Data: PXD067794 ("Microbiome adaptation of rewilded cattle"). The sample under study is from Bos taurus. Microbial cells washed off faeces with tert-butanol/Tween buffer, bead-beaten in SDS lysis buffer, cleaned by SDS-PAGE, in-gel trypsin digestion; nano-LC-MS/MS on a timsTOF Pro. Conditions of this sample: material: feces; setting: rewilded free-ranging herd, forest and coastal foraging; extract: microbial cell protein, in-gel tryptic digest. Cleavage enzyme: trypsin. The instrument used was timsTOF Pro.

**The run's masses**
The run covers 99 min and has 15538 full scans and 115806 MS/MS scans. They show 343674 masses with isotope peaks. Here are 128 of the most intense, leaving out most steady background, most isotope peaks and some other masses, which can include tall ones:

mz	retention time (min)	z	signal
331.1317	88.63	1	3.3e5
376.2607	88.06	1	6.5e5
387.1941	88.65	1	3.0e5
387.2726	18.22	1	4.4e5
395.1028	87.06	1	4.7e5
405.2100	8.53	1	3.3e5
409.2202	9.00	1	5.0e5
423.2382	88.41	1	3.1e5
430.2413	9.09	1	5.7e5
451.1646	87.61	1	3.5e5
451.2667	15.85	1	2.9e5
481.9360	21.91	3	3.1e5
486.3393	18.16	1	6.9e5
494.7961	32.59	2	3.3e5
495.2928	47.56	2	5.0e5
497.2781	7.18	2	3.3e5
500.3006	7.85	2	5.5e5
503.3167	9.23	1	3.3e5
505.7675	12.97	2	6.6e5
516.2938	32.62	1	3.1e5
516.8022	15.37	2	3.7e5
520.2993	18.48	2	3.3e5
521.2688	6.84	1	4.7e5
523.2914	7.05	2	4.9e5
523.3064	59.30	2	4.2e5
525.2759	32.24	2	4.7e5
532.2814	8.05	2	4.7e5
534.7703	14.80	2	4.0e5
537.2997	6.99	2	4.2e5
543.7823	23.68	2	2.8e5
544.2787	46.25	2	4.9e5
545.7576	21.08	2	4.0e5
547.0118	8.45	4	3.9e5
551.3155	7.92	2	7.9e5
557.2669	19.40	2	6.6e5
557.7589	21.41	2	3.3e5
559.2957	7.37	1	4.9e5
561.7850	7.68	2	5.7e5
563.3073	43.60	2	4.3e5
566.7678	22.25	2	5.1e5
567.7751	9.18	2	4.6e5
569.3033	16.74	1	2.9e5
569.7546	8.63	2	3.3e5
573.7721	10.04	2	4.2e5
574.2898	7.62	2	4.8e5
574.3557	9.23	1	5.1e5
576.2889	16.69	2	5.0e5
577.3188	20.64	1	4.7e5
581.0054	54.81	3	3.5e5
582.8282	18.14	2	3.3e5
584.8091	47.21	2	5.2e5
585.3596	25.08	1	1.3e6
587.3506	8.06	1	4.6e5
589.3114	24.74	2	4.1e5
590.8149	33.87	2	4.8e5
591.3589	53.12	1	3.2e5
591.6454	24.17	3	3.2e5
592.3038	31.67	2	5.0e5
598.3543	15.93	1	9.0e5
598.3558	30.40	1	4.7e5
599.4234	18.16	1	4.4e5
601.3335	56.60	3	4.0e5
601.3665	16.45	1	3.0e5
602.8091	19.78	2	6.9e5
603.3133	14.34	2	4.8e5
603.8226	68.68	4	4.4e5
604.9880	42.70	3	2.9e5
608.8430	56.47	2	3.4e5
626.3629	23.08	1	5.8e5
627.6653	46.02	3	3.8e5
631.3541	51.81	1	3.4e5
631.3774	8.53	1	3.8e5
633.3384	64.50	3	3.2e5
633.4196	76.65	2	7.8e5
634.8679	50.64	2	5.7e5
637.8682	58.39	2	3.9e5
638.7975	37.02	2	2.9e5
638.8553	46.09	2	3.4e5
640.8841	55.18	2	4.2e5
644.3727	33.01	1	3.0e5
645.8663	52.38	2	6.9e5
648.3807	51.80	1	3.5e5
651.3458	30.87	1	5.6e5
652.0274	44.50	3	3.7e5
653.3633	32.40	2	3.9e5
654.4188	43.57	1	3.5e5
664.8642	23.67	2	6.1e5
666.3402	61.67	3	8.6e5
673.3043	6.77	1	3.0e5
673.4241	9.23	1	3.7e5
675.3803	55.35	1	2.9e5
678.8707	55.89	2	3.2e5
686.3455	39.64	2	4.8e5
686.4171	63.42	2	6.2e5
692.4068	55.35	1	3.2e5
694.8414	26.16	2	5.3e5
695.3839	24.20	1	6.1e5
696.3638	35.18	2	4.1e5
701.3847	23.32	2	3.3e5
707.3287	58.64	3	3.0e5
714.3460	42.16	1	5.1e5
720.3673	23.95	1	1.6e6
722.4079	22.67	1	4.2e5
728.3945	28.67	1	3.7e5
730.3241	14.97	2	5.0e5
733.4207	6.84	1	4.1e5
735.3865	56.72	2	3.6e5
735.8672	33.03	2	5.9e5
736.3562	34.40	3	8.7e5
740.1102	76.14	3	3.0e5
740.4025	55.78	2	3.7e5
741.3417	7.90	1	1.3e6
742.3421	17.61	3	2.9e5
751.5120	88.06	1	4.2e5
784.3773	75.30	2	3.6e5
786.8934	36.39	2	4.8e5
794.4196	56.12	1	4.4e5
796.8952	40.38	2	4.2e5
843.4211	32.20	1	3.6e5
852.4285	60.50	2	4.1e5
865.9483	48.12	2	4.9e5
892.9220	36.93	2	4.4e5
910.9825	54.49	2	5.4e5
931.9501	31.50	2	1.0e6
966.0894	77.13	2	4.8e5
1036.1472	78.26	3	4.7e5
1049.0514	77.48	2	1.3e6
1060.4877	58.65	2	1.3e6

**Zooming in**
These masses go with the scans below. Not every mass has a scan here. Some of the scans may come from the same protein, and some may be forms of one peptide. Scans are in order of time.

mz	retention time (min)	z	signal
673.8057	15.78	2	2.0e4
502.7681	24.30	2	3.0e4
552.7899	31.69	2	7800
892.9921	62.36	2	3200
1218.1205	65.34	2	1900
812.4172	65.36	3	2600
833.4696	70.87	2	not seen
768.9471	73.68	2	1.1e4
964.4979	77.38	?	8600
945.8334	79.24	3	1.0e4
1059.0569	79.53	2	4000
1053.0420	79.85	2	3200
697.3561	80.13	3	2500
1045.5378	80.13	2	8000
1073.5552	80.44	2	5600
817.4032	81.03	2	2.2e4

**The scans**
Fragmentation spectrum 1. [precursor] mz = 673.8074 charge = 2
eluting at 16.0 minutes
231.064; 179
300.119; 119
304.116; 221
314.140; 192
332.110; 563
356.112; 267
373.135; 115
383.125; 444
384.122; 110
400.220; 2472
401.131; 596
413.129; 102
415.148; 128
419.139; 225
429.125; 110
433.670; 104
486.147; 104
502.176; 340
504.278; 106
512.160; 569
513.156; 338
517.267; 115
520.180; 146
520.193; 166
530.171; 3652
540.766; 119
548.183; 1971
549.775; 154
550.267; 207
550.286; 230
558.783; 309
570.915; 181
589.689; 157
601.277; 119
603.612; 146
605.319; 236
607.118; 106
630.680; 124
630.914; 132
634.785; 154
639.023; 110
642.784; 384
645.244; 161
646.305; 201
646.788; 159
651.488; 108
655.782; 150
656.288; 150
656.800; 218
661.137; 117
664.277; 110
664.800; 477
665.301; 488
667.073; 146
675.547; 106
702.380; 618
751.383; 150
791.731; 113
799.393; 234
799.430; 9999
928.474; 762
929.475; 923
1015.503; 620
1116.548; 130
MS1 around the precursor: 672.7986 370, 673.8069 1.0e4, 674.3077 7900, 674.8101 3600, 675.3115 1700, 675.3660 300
Best candidate: DDTSEPPTETVR
How sure: almost certain
Next best: none close
From: Alpha-2-macroglobulin (A2M, Q7SIH1)
Explained peaks: 231.064: b2, 304.116: a3, 332.110: b3, 400.220: y7²⁺, 401.131: b4-H2O, 419.139: b4, 504.278: y4, 530.171: b5-H2O, 548.183: b5, 549.775: y10-H2O²⁺, 550.267: y10-NH3²⁺, 558.783: y10²⁺, 605.319: y5, 645.244: b6, 664.800: prec-H2O²⁺, 665.301: prec-NH3²⁺, 702.380: y6, 799.430: y7, 928.474: y8, 1015.503: y9, 1116.548: y10

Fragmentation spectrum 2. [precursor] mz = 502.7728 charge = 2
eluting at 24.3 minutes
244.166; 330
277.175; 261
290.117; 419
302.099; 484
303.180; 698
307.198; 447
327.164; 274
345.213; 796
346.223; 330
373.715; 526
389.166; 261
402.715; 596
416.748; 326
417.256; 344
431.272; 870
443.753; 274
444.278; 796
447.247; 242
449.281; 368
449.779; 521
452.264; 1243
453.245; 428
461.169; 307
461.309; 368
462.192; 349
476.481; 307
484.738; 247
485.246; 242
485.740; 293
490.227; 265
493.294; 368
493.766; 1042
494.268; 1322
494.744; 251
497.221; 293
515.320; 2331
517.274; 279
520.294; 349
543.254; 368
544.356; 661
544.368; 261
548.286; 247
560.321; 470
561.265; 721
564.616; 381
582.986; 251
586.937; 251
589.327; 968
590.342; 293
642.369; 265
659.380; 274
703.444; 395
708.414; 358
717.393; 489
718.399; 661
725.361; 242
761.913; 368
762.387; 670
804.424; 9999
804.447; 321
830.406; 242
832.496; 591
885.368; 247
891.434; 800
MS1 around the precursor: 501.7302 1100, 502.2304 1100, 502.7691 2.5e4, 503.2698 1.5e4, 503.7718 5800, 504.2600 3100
Best candidate: TVSW[Oxidation]AVTPK
How sure: highly likely
Next best: none close
From: Alpha-2-macroglobulin (A2M, Q7SIH1)
Explained peaks: 244.166: y2, 345.213: y3, 402.715: y7²⁺, 444.278: y4, 490.227: b4, 493.766: prec-H2O²⁺, 515.320: y5, 543.254: b5-H2O, 561.265: b5, 717.393: y6, 804.424: y7

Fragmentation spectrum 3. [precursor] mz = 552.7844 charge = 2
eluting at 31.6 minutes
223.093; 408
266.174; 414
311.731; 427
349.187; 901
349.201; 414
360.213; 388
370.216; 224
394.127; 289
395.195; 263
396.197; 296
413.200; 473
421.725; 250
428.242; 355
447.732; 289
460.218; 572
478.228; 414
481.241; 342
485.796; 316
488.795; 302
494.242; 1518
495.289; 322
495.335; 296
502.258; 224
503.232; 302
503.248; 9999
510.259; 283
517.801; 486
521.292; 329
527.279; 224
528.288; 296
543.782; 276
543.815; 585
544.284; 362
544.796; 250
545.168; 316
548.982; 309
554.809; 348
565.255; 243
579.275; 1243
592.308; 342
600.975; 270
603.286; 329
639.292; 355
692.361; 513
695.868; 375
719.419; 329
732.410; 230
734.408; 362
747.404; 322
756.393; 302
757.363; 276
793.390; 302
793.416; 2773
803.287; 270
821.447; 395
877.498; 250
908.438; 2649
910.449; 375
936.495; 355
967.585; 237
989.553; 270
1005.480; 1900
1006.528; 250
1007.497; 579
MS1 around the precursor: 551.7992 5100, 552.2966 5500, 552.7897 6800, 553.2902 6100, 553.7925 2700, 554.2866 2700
Best candidate: VPDTITEW[Oxidation]K
How sure: more likely than not
Next best: none close
From: Alpha-2-macroglobulin (A2M, Q7SIH1), if the peptide is right
Explained peaks: 349.187: y2, 395.195: b4-H2O, 413.200: b4, 460.218: y3-H2O, 478.228: y3, 494.242: y8-H2O²⁺, 503.248: y8²⁺, 543.782: prec-H2O²⁺, 544.284: prec-H2O²⁺ 13C, 579.275: y4, 692.361: y5, 793.416: y6, 908.438: y7, 1005.480: y8

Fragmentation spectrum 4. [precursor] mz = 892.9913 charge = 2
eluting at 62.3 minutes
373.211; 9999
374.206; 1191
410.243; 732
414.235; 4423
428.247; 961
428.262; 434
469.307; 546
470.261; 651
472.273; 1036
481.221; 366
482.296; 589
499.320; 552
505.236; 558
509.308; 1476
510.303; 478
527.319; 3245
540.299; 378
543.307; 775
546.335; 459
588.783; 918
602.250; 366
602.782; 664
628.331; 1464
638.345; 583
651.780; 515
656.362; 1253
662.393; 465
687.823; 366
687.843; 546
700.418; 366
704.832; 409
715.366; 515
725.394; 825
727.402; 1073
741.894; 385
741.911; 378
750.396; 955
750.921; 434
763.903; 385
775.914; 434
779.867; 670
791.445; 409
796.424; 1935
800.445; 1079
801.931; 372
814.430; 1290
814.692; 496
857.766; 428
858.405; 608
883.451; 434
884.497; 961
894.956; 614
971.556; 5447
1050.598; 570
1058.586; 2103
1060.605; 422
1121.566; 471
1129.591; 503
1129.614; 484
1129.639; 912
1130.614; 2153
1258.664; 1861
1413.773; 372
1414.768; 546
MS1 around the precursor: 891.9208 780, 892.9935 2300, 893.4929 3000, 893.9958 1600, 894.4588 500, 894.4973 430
Best candidate: VSVQLEASPAFLAVPEK
How sure: almost certain
Next best: none close
From: Alpha-2-macroglobulin (A2M, Q7SIH1)
Explained peaks: 373.211: y3, 414.235: b4, 428.247: int(SVQL), 470.261: int(VQLE), 472.273: y4, 509.308: b5-H2O, 527.319: b5, 543.307: y5, 638.345: b6-H2O, 656.362: b6, 727.402: b7, 741.894: y14-NH3²⁺, 796.424: b8-H2O, 814.430: b8, 971.556: y9, 1058.586: y10, 1129.591: b11, 1129.614: y11, 1258.664: y12

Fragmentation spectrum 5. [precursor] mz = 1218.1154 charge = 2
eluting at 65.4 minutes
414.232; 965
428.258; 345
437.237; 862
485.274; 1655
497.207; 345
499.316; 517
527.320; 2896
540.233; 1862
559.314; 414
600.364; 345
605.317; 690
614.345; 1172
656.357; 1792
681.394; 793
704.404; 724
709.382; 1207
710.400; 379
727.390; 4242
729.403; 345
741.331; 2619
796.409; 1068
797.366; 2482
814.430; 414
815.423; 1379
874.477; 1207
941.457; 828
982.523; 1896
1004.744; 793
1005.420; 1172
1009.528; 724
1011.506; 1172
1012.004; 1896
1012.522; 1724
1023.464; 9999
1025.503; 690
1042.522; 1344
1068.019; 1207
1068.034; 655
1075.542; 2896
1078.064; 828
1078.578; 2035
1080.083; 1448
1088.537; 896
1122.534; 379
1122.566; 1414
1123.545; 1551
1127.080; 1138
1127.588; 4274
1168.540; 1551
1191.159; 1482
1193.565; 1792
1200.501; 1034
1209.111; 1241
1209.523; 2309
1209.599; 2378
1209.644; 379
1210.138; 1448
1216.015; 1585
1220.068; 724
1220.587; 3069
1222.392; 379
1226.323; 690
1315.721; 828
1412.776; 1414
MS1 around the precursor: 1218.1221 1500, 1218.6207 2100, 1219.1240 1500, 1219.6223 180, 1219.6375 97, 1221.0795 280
Compared with scan 4, the neutral mass is about 650.25 Da heavier. Recurring here: that scan's b4, b5, b6, b7 and b8. Moved by the same mass: scan 4's y3 to 1023.464 (y8 here), y4 to 1122.534 (y9 here), y5 to 1193.565 (y10 here).
Best candidate: VSVQLEASPAFLAVPEKEQETY
How sure: almost certain
Next best: none close
From: Alpha-2-macroglobulin (A2M, Q7SIH1)
Explained peaks: 414.232: b4, 527.320: b5, 540.233: y4, 656.357: b6, 709.382: b7-H2O, 727.390: b7, 796.409: b8-H2O, 797.366: y6, 814.430: b8, 982.523: b10, 1011.506: y18²⁺, 1012.004: y18²⁺ 13C, 1012.522: b19²⁺, 1023.464: y8, 1068.034: b20-H2O²⁺, 1075.542: y19²⁺, 1122.534: y9, 1127.588: b21²⁺, 1193.565: y10, 1209.111: prec-H2O²⁺, 1209.599: prec-NH3²⁺, 1412.776: b14

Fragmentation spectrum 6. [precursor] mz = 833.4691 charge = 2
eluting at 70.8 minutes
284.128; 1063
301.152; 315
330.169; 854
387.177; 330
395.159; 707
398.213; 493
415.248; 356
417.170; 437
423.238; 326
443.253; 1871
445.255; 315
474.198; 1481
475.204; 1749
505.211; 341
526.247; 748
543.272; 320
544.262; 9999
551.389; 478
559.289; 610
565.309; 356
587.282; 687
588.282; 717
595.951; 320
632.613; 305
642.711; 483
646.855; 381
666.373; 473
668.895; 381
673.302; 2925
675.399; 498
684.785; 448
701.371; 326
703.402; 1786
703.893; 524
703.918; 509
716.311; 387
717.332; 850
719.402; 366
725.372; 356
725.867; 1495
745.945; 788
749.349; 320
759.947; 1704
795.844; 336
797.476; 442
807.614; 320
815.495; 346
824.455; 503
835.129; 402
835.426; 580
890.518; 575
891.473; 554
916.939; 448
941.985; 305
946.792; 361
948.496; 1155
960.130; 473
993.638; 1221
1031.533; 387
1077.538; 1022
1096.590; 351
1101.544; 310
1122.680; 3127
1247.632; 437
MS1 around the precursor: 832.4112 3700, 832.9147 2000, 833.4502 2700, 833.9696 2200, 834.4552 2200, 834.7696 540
Best candidate: DTIIKPLLVEPEGLE
How sure: more likely than not
Next best: none close
From: Alpha-2-macroglobulin (A2M, Q7SIH1), if the peptide is right
Explained peaks: 330.169: b3, 443.253: b4, 526.247: y5-H2O, 544.262: y5, 666.373: b12-NH3²⁺, 668.895: y12²⁺, 673.302: y6, 703.402: b13²⁺, 759.947: b14²⁺, 824.455: prec-H2O²⁺, 993.638: b9, 1122.680: b10

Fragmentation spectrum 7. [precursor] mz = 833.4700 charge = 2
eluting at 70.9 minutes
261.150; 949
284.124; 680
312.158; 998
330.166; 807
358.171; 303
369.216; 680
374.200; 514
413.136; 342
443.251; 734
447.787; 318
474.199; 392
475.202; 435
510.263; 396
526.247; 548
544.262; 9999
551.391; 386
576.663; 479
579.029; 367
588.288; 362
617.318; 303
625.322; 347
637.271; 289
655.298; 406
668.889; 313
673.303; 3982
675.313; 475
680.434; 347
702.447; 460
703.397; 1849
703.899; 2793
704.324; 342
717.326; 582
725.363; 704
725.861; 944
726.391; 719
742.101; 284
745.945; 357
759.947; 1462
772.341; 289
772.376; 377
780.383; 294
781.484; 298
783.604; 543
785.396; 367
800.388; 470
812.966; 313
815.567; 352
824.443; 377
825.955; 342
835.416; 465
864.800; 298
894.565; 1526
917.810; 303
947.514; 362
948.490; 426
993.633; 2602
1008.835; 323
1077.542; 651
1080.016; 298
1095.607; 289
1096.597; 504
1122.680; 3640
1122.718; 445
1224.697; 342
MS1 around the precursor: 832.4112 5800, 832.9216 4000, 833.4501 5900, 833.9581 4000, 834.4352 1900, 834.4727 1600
Best candidate: DTIIKPLLVEPEGLE
How sure: almost certain
Next best: none close
From: Alpha-2-macroglobulin (A2M, Q7SIH1)
Explained peaks: 284.124: int(PEG), 312.158: b3-H2O, 330.166: b3, 443.251: b4, 447.787: b8²⁺, 526.247: y5-H2O, 544.262: y5, 655.298: y6-H2O, 668.889: y12²⁺, 673.303: y6, 703.397: b13²⁺, 703.899: b13²⁺ 13C, 759.947: b14²⁺, 772.376: y7, 781.484: b7, 894.565: b8, 993.633: b9, 1095.607: y10, 1122.680: b10

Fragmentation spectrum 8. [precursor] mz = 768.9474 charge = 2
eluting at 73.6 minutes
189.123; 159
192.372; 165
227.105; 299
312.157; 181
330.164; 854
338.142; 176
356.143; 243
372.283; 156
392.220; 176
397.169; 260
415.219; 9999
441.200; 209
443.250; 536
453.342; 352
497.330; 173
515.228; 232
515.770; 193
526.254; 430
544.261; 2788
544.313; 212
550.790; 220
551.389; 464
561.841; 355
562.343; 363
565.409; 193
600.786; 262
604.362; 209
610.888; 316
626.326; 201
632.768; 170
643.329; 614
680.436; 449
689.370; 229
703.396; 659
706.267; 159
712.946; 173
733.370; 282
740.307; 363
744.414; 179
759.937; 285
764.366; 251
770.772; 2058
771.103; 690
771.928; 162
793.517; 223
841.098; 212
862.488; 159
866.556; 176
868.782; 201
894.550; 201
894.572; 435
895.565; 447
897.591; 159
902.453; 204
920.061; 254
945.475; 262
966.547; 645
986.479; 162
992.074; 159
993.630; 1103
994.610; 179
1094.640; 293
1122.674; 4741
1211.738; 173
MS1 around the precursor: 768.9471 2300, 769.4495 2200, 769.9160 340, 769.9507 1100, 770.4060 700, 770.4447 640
Against scan 7, this peptide measures about 129.05 Da lighter. Shared peaks include scan 7's b3, b4, b8, b9, b10 and b13²⁺. Shifted by that mass, divided by the ion's charge: that scan's y5 to 415.219 (y4 here), y6 to 544.261 (y5 here), y7 to 643.329 (y6 here), y10 to 966.547 (y9 here), y12²⁺ to 604.362 (y11²⁺ here).
Best candidate: DTIIKPLLVEPEGL
How sure: almost certain
Next best: none close
From: Alpha-2-macroglobulin (A2M, Q7SIH1)
Explained peaks: 189.123: y2, 312.157: b3-H2O, 330.164: b3, 356.143: int(EPE), 415.219: y4, 443.250: b4, 526.254: y5-H2O, 544.261: y5, 561.841: b10²⁺, 562.343: b10²⁺ 13C, 604.362: y11²⁺, 643.329: y6, 703.396: b13²⁺, 759.937: prec-H2O²⁺, 894.572: b8, 966.547: y9, 993.630: b9, 1094.640: y10, 1122.674: b10

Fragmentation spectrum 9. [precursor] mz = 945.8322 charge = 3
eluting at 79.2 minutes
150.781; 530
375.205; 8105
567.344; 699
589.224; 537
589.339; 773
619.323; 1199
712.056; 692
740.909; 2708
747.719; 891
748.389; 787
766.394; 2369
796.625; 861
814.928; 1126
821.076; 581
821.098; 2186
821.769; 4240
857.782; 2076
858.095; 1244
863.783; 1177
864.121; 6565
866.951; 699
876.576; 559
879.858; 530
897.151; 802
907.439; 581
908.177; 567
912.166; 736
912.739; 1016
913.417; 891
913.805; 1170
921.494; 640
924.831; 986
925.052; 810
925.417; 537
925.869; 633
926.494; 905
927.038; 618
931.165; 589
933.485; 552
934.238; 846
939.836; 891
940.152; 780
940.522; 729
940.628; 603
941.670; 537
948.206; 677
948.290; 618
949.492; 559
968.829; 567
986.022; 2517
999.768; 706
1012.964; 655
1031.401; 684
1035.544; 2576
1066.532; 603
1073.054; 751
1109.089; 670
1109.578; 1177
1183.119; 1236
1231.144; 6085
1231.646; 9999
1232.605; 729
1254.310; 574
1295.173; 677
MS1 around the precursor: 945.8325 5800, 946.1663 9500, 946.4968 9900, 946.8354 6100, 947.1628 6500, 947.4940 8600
Best candidate: VFQPFFVELTM[Oxidation]PYSVIRGEAFTLK
How sure: highly likely
Next best: none close
From: Alpha-2-macroglobulin (A2M, Q7SIH1)
Explained peaks: 375.205: b3, 567.344: y10²⁺, 619.323: b5, 740.909: y13²⁺, 748.389: b6-H2O, 766.394: b6, 821.098: y21³⁺, 863.783: y22³⁺, 921.494: y16²⁺, 939.836: prec-H2O³⁺, 940.152: prec-NH3³⁺, 986.022: y17²⁺, 1035.544: y18²⁺, 1109.089: y19²⁺, 1231.144: y21²⁺, 1231.646: y21²⁺ 13C, 1295.173: y22²⁺

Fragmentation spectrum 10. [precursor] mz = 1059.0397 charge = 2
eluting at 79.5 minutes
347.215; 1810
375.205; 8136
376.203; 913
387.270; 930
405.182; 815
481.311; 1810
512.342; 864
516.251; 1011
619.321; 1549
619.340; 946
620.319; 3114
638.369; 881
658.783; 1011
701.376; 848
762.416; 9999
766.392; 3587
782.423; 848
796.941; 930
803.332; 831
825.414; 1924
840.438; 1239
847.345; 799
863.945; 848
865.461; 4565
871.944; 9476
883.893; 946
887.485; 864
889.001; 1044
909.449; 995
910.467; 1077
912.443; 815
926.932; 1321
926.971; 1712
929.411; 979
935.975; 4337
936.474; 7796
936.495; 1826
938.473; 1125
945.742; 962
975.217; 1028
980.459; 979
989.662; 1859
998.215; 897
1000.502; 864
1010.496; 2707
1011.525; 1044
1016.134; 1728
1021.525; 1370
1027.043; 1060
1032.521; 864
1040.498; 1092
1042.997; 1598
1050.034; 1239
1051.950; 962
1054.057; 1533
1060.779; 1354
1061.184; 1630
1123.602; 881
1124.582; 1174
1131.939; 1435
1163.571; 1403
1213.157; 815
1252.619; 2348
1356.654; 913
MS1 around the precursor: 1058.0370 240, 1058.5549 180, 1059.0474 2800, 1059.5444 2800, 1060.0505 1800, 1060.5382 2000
Relative to scan 9, this peptide measures about 718.41 Da lighter. Shared peaks include that scan's b3, b5 and b6. Moved by the same mass, divided by the ion's charge: that scan's y21²⁺ to 871.944 (y14²⁺ here), y22²⁺ to 935.975 (y15²⁺ here).
Best candidate: VFQPFFVELTM[Oxidation]PYS[Formyl]VIR
How sure: highly likely
Next best: none close
From: Alpha-2-macroglobulin (A2M, Q7SIH1)
Explained peaks: 375.205: b3, 387.270: y3, 619.321: b5, 762.416: y6, 766.392: b6, 865.461: b7, 871.944: y14²⁺, 909.449: y7, 926.971: y15-H2O²⁺, 935.975: y15²⁺, 936.474: y15²⁺ 13C, 1000.502: y16-H2O²⁺, 1010.496: y8, 1027.043: prec-CH4SO²⁺, 1050.034: prec-H2O²⁺, 1252.619: y10

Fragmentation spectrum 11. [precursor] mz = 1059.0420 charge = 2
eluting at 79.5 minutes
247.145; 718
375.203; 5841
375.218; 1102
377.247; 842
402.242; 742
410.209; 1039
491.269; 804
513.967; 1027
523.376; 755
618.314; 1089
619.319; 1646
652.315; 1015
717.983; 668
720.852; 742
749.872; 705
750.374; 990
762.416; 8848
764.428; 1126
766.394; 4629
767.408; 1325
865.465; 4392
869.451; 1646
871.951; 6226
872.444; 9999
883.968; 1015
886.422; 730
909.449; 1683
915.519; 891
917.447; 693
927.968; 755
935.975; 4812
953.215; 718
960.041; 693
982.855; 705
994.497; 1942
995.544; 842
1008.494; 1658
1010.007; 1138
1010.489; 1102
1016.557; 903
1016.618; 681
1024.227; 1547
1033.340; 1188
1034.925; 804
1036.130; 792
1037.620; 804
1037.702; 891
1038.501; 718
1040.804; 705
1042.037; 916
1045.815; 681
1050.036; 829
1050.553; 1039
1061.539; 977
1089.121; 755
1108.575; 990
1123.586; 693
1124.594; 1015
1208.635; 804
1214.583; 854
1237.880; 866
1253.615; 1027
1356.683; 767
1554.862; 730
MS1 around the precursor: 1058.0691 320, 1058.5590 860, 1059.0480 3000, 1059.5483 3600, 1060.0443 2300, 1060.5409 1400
Same precursor as scan 10 and at about the same time. Shared peaks include scan 10's b5, b6, b7, y6, y7, y8, y14²⁺ and y15²⁺.
Best candidate: VFQPFFVELTM[Oxidation]PYS[Formyl]VIR
How sure: more likely than not
Next best: none close
From: Alpha-2-macroglobulin (A2M, Q7SIH1), if the peptide is right
Explained peaks: 247.145: b2, 375.203: b3, 491.269: int(PFFV), 618.314: y10-NH3²⁺, 619.319: b5, 749.872: y12²⁺, 750.374: y12²⁺ 13C, 762.416: y6, 766.394: b6, 865.465: b7, 871.951: y14²⁺, 909.449: y7, 935.975: y15²⁺, 994.497: b8, 1010.489: y8, 1050.036: prec-H2O²⁺, 1123.586: y9, 1208.635: b10

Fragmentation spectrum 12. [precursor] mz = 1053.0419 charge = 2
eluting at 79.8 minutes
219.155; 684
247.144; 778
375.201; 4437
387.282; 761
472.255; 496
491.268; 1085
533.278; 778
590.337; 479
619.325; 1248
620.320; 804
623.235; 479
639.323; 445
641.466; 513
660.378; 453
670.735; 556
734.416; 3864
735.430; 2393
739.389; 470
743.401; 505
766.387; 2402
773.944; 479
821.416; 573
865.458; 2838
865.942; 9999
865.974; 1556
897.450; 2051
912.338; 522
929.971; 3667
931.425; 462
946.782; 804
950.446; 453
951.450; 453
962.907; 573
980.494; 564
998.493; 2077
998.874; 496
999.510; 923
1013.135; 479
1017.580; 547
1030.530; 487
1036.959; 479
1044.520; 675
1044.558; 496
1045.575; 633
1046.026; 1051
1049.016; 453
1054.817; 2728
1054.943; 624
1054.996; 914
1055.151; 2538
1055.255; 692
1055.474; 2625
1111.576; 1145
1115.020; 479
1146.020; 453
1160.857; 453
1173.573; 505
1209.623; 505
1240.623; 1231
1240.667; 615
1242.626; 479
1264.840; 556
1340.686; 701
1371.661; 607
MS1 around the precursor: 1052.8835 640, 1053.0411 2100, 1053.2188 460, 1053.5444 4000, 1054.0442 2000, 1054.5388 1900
Relative to scan 10, this peptide measures about 12.00 Da lighter. Shared peaks include scan 10's b3, b5, b6 and b7. Moved by the same mass, divided by the ion's charge: that scan's y7 to 897.450, y8 to 998.493, y10 to 1240.623, y14²⁺ to 865.942, y15²⁺ to 929.971.
Best candidate: VFQPFFVELTM[Dioxidation]PYSVIR
How sure: highly likely
Next best: none close
From: Alpha-2-macroglobulin (A2M, Q7SIH1)
Explained peaks: 247.144: b2, 375.201: b3, 472.255: b4, 619.325: b5, 734.416: y6, 766.387: b6, 865.458: b7, 865.942: y14²⁺, 897.450: y7, 929.971: y15²⁺, 980.494: y8-H2O, 998.493: y8, 1044.520: prec-NH3²⁺, 1111.576: y9, 1240.623: y10, 1371.661: b11

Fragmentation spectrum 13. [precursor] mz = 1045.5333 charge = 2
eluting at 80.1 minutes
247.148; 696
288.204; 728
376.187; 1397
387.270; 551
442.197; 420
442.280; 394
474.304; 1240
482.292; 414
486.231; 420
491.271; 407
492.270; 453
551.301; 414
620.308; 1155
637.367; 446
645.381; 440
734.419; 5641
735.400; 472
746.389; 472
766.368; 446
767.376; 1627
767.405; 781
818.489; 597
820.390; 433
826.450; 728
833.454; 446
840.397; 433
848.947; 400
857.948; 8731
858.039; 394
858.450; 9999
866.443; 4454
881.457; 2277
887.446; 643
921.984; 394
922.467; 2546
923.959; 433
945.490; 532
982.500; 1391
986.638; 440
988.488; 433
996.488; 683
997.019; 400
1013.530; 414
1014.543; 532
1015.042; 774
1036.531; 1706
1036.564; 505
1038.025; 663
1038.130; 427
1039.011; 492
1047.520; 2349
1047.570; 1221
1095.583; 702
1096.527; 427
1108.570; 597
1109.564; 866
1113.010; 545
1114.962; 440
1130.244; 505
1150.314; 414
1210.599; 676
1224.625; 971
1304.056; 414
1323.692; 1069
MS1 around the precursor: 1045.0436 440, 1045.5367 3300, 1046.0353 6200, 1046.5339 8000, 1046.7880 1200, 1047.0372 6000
Compared with scan 12, this peptide measures about 15.02 Da lighter. The peaks in common include that scan's b2 and y6. Moved by the same mass, divided by the ion's charge: that scan's y15²⁺ to 922.467.
Best candidate: VFQ[Deamidated]PFFVELTM[Oxidation]PYSVIR
How sure: almost certain
Next best: none close
From: Alpha-2-macroglobulin (A2M, Q7SIH1)
Explained peaks: 247.148: b2, 288.204: y2, 376.187: b3, 387.270: y3, 474.304: y4, 620.308: b5, 637.367: y5, 734.419: y6, 767.376: b6, 848.947: y14-H2O²⁺, 857.948: y14²⁺, 858.450: y14²⁺ 13C, 866.443: b7, 881.457: y7, 922.467: y15²⁺, 982.500: y8, 1036.531: prec-H2O²⁺, 1095.583: y9, 1108.570: b9, 1224.625: y10, 1323.692: y11

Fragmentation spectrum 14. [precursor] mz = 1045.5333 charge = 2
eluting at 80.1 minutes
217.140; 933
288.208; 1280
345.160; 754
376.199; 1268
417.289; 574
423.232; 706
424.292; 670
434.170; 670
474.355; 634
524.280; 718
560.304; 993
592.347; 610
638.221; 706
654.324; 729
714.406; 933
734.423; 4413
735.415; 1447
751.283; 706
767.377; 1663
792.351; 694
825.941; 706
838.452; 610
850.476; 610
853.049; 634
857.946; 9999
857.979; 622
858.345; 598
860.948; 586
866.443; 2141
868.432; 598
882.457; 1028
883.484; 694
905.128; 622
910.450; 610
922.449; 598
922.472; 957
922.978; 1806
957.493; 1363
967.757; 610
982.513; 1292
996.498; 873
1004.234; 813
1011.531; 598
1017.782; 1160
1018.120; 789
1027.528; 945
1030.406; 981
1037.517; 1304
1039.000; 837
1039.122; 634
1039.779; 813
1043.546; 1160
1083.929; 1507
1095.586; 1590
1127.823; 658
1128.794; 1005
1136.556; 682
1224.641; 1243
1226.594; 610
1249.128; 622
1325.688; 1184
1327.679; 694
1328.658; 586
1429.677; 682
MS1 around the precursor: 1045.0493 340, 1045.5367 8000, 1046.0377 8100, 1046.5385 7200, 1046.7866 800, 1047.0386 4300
The same precursor as scan 13 and at about the same time. Recurring here: scan 13's b7, y2, y6, y8, y9, y10, y14²⁺ and y15²⁺.
Best candidate: VFQ[Deamidated]PFFVELTM[Oxidation]PYSVIR
How sure: almost certain
Next best: none close
From: Alpha-2-macroglobulin (A2M, Q7SIH1)
Explained peaks: 288.208: y2, 734.423: y6, 767.377: b6, 838.452: a7, 857.946: y14²⁺, 866.443: b7, 922.472: y15²⁺, 922.978: y15²⁺ 13C, 982.513: y8, 1095.586: y9, 1224.641: y10

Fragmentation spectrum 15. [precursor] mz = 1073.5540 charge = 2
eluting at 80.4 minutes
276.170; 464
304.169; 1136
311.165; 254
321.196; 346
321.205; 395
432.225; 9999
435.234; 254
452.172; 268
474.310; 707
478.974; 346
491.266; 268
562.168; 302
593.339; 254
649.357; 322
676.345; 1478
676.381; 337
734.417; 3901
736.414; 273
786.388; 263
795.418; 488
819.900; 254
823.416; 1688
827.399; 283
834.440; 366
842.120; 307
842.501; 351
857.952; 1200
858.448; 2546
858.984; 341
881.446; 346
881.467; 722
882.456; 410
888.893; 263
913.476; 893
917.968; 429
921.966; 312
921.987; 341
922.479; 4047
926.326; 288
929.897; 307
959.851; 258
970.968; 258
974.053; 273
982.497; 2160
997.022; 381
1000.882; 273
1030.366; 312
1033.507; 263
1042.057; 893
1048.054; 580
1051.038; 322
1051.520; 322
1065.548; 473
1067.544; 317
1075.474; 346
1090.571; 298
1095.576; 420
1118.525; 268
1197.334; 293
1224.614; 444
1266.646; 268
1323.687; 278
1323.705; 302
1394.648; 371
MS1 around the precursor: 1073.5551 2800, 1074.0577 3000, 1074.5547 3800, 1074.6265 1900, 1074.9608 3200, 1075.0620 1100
Compared with scan 13, this peptide measures about 56.04 Da heavier. Shared peaks include that scan's y4, y6, y7, y8, y9, y10, y11 and y14²⁺. Shifted by that mass: that scan's b3 to 432.225, b5 to 676.345, b6 to 823.416, b7 to 922.479.
Best candidate: [Carbamidomethyl]-VFQPFFVELTM[Oxidation]PYSVIR
How sure: more likely than not
Next best: none close
From: Alpha-2-macroglobulin (A2M, Q7SIH1), if the peptide is right
Explained peaks: 276.170: a2, 304.169: b2, 432.225: b3, 474.310: y4, 491.266: int(PFFV), 676.345: b5, 734.417: y6, 795.418: a6, 823.416: b6, 857.952: y14²⁺, 881.446: y7, 913.476: y15-NH3²⁺, 921.966: y15²⁺, 922.479: b7, 982.497: y8, 1033.507: b8-H2O, 1051.520: b8, 1095.576: y9, 1224.614: y10, 1323.705: y11

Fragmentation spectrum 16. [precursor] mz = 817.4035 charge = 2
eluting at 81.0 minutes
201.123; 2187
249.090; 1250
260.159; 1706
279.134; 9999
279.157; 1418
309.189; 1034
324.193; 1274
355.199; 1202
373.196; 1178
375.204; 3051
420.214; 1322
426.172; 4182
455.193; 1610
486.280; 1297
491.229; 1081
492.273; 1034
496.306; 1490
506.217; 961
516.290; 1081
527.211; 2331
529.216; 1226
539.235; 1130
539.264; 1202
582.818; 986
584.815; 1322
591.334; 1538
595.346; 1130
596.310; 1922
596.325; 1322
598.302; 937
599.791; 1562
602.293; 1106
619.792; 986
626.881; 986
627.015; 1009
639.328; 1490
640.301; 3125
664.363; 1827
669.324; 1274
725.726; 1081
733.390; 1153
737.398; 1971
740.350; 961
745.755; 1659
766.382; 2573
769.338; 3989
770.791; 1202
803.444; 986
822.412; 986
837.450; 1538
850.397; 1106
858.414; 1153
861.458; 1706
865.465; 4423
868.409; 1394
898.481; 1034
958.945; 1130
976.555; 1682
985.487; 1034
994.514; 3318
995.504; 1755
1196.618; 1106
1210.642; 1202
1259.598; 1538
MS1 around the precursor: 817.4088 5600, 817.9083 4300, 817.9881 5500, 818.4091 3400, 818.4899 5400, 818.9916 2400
Against scan 10, this peptide measures about 483.27 Da lighter. Recurring here: scan 10's b3, b6 and b7. Moved by the same mass: that scan's y7 to 426.172 (y3 here), y8 to 527.211 (y4 here), y10 to 769.338 (y6 here).
Best candidate: VFQPFFVELTM[Oxidation]PY
How sure: almost certain
Next best: none close
From: Alpha-2-macroglobulin (A2M, Q7SIH1)
Explained peaks: 279.134: y2, 375.204: b3, 426.172: y3, 527.211: y4, 602.293: b5-NH3, 640.301: y5, 733.390: int(PFFVEL), 766.382: b6, 769.338: y6, 850.397: y7-H2O, 865.465: b7, 868.409: y7, 994.514: b8, 1259.598: y10

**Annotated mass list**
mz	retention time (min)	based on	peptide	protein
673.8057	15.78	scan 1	DDTSEPPTETVR	A2M
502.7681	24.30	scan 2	TVSW[Oxidation]AVTPK	A2M
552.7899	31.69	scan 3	VPDTITEW[Oxidation]K (uncertain)	A2M, if the peptide is right
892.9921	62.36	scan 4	VSVQLEASPAFLAVPEK	A2M
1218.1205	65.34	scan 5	VSVQLEASPAFLAVPEKEQETY	A2M
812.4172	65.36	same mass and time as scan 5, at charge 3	VSVQLEASPAFLAVPEKEQETY	A2M
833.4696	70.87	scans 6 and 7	DTIIKPLLVEPEGLE	A2M
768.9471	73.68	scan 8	DTIIKPLLVEPEGL	A2M
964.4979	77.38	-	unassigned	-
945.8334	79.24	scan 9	VFQPFFVELTM[Oxidation]PYSVIRGEAFTLK	A2M
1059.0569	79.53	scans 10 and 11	VFQPFFVELTM[Oxidation]PYS[Formyl]VIR	A2M
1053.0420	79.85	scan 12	VFQPFFVELTM[Dioxidation]PYSVIR	A2M
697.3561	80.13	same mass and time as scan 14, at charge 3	VFQ[Deamidated]PFFVELTM[Oxidation]PYSVIR	A2M
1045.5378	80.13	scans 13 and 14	VFQ[Deamidated]PFFVELTM[Oxidation]PYSVIR	A2M
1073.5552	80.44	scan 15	[Carbamidomethyl]-VFQPFFVELTM[Oxidation]PYSVIR (uncertain)	A2M, if the peptide is right
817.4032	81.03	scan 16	VFQPFFVELTM[Oxidation]PY	A2M

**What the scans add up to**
- Scans 1, 2, 4, 5, 7, 8, 9, 10, 12, 13, 14 and 16: 9 peptides of Alpha-2-macroglobulin (A2M, Q7SIH1). These scans cover residues 723-734, 790-813, 826-847, 856-864 and 898-912 of its 1510 residues. Scans 3, 6, 11 and 15 may belong here too.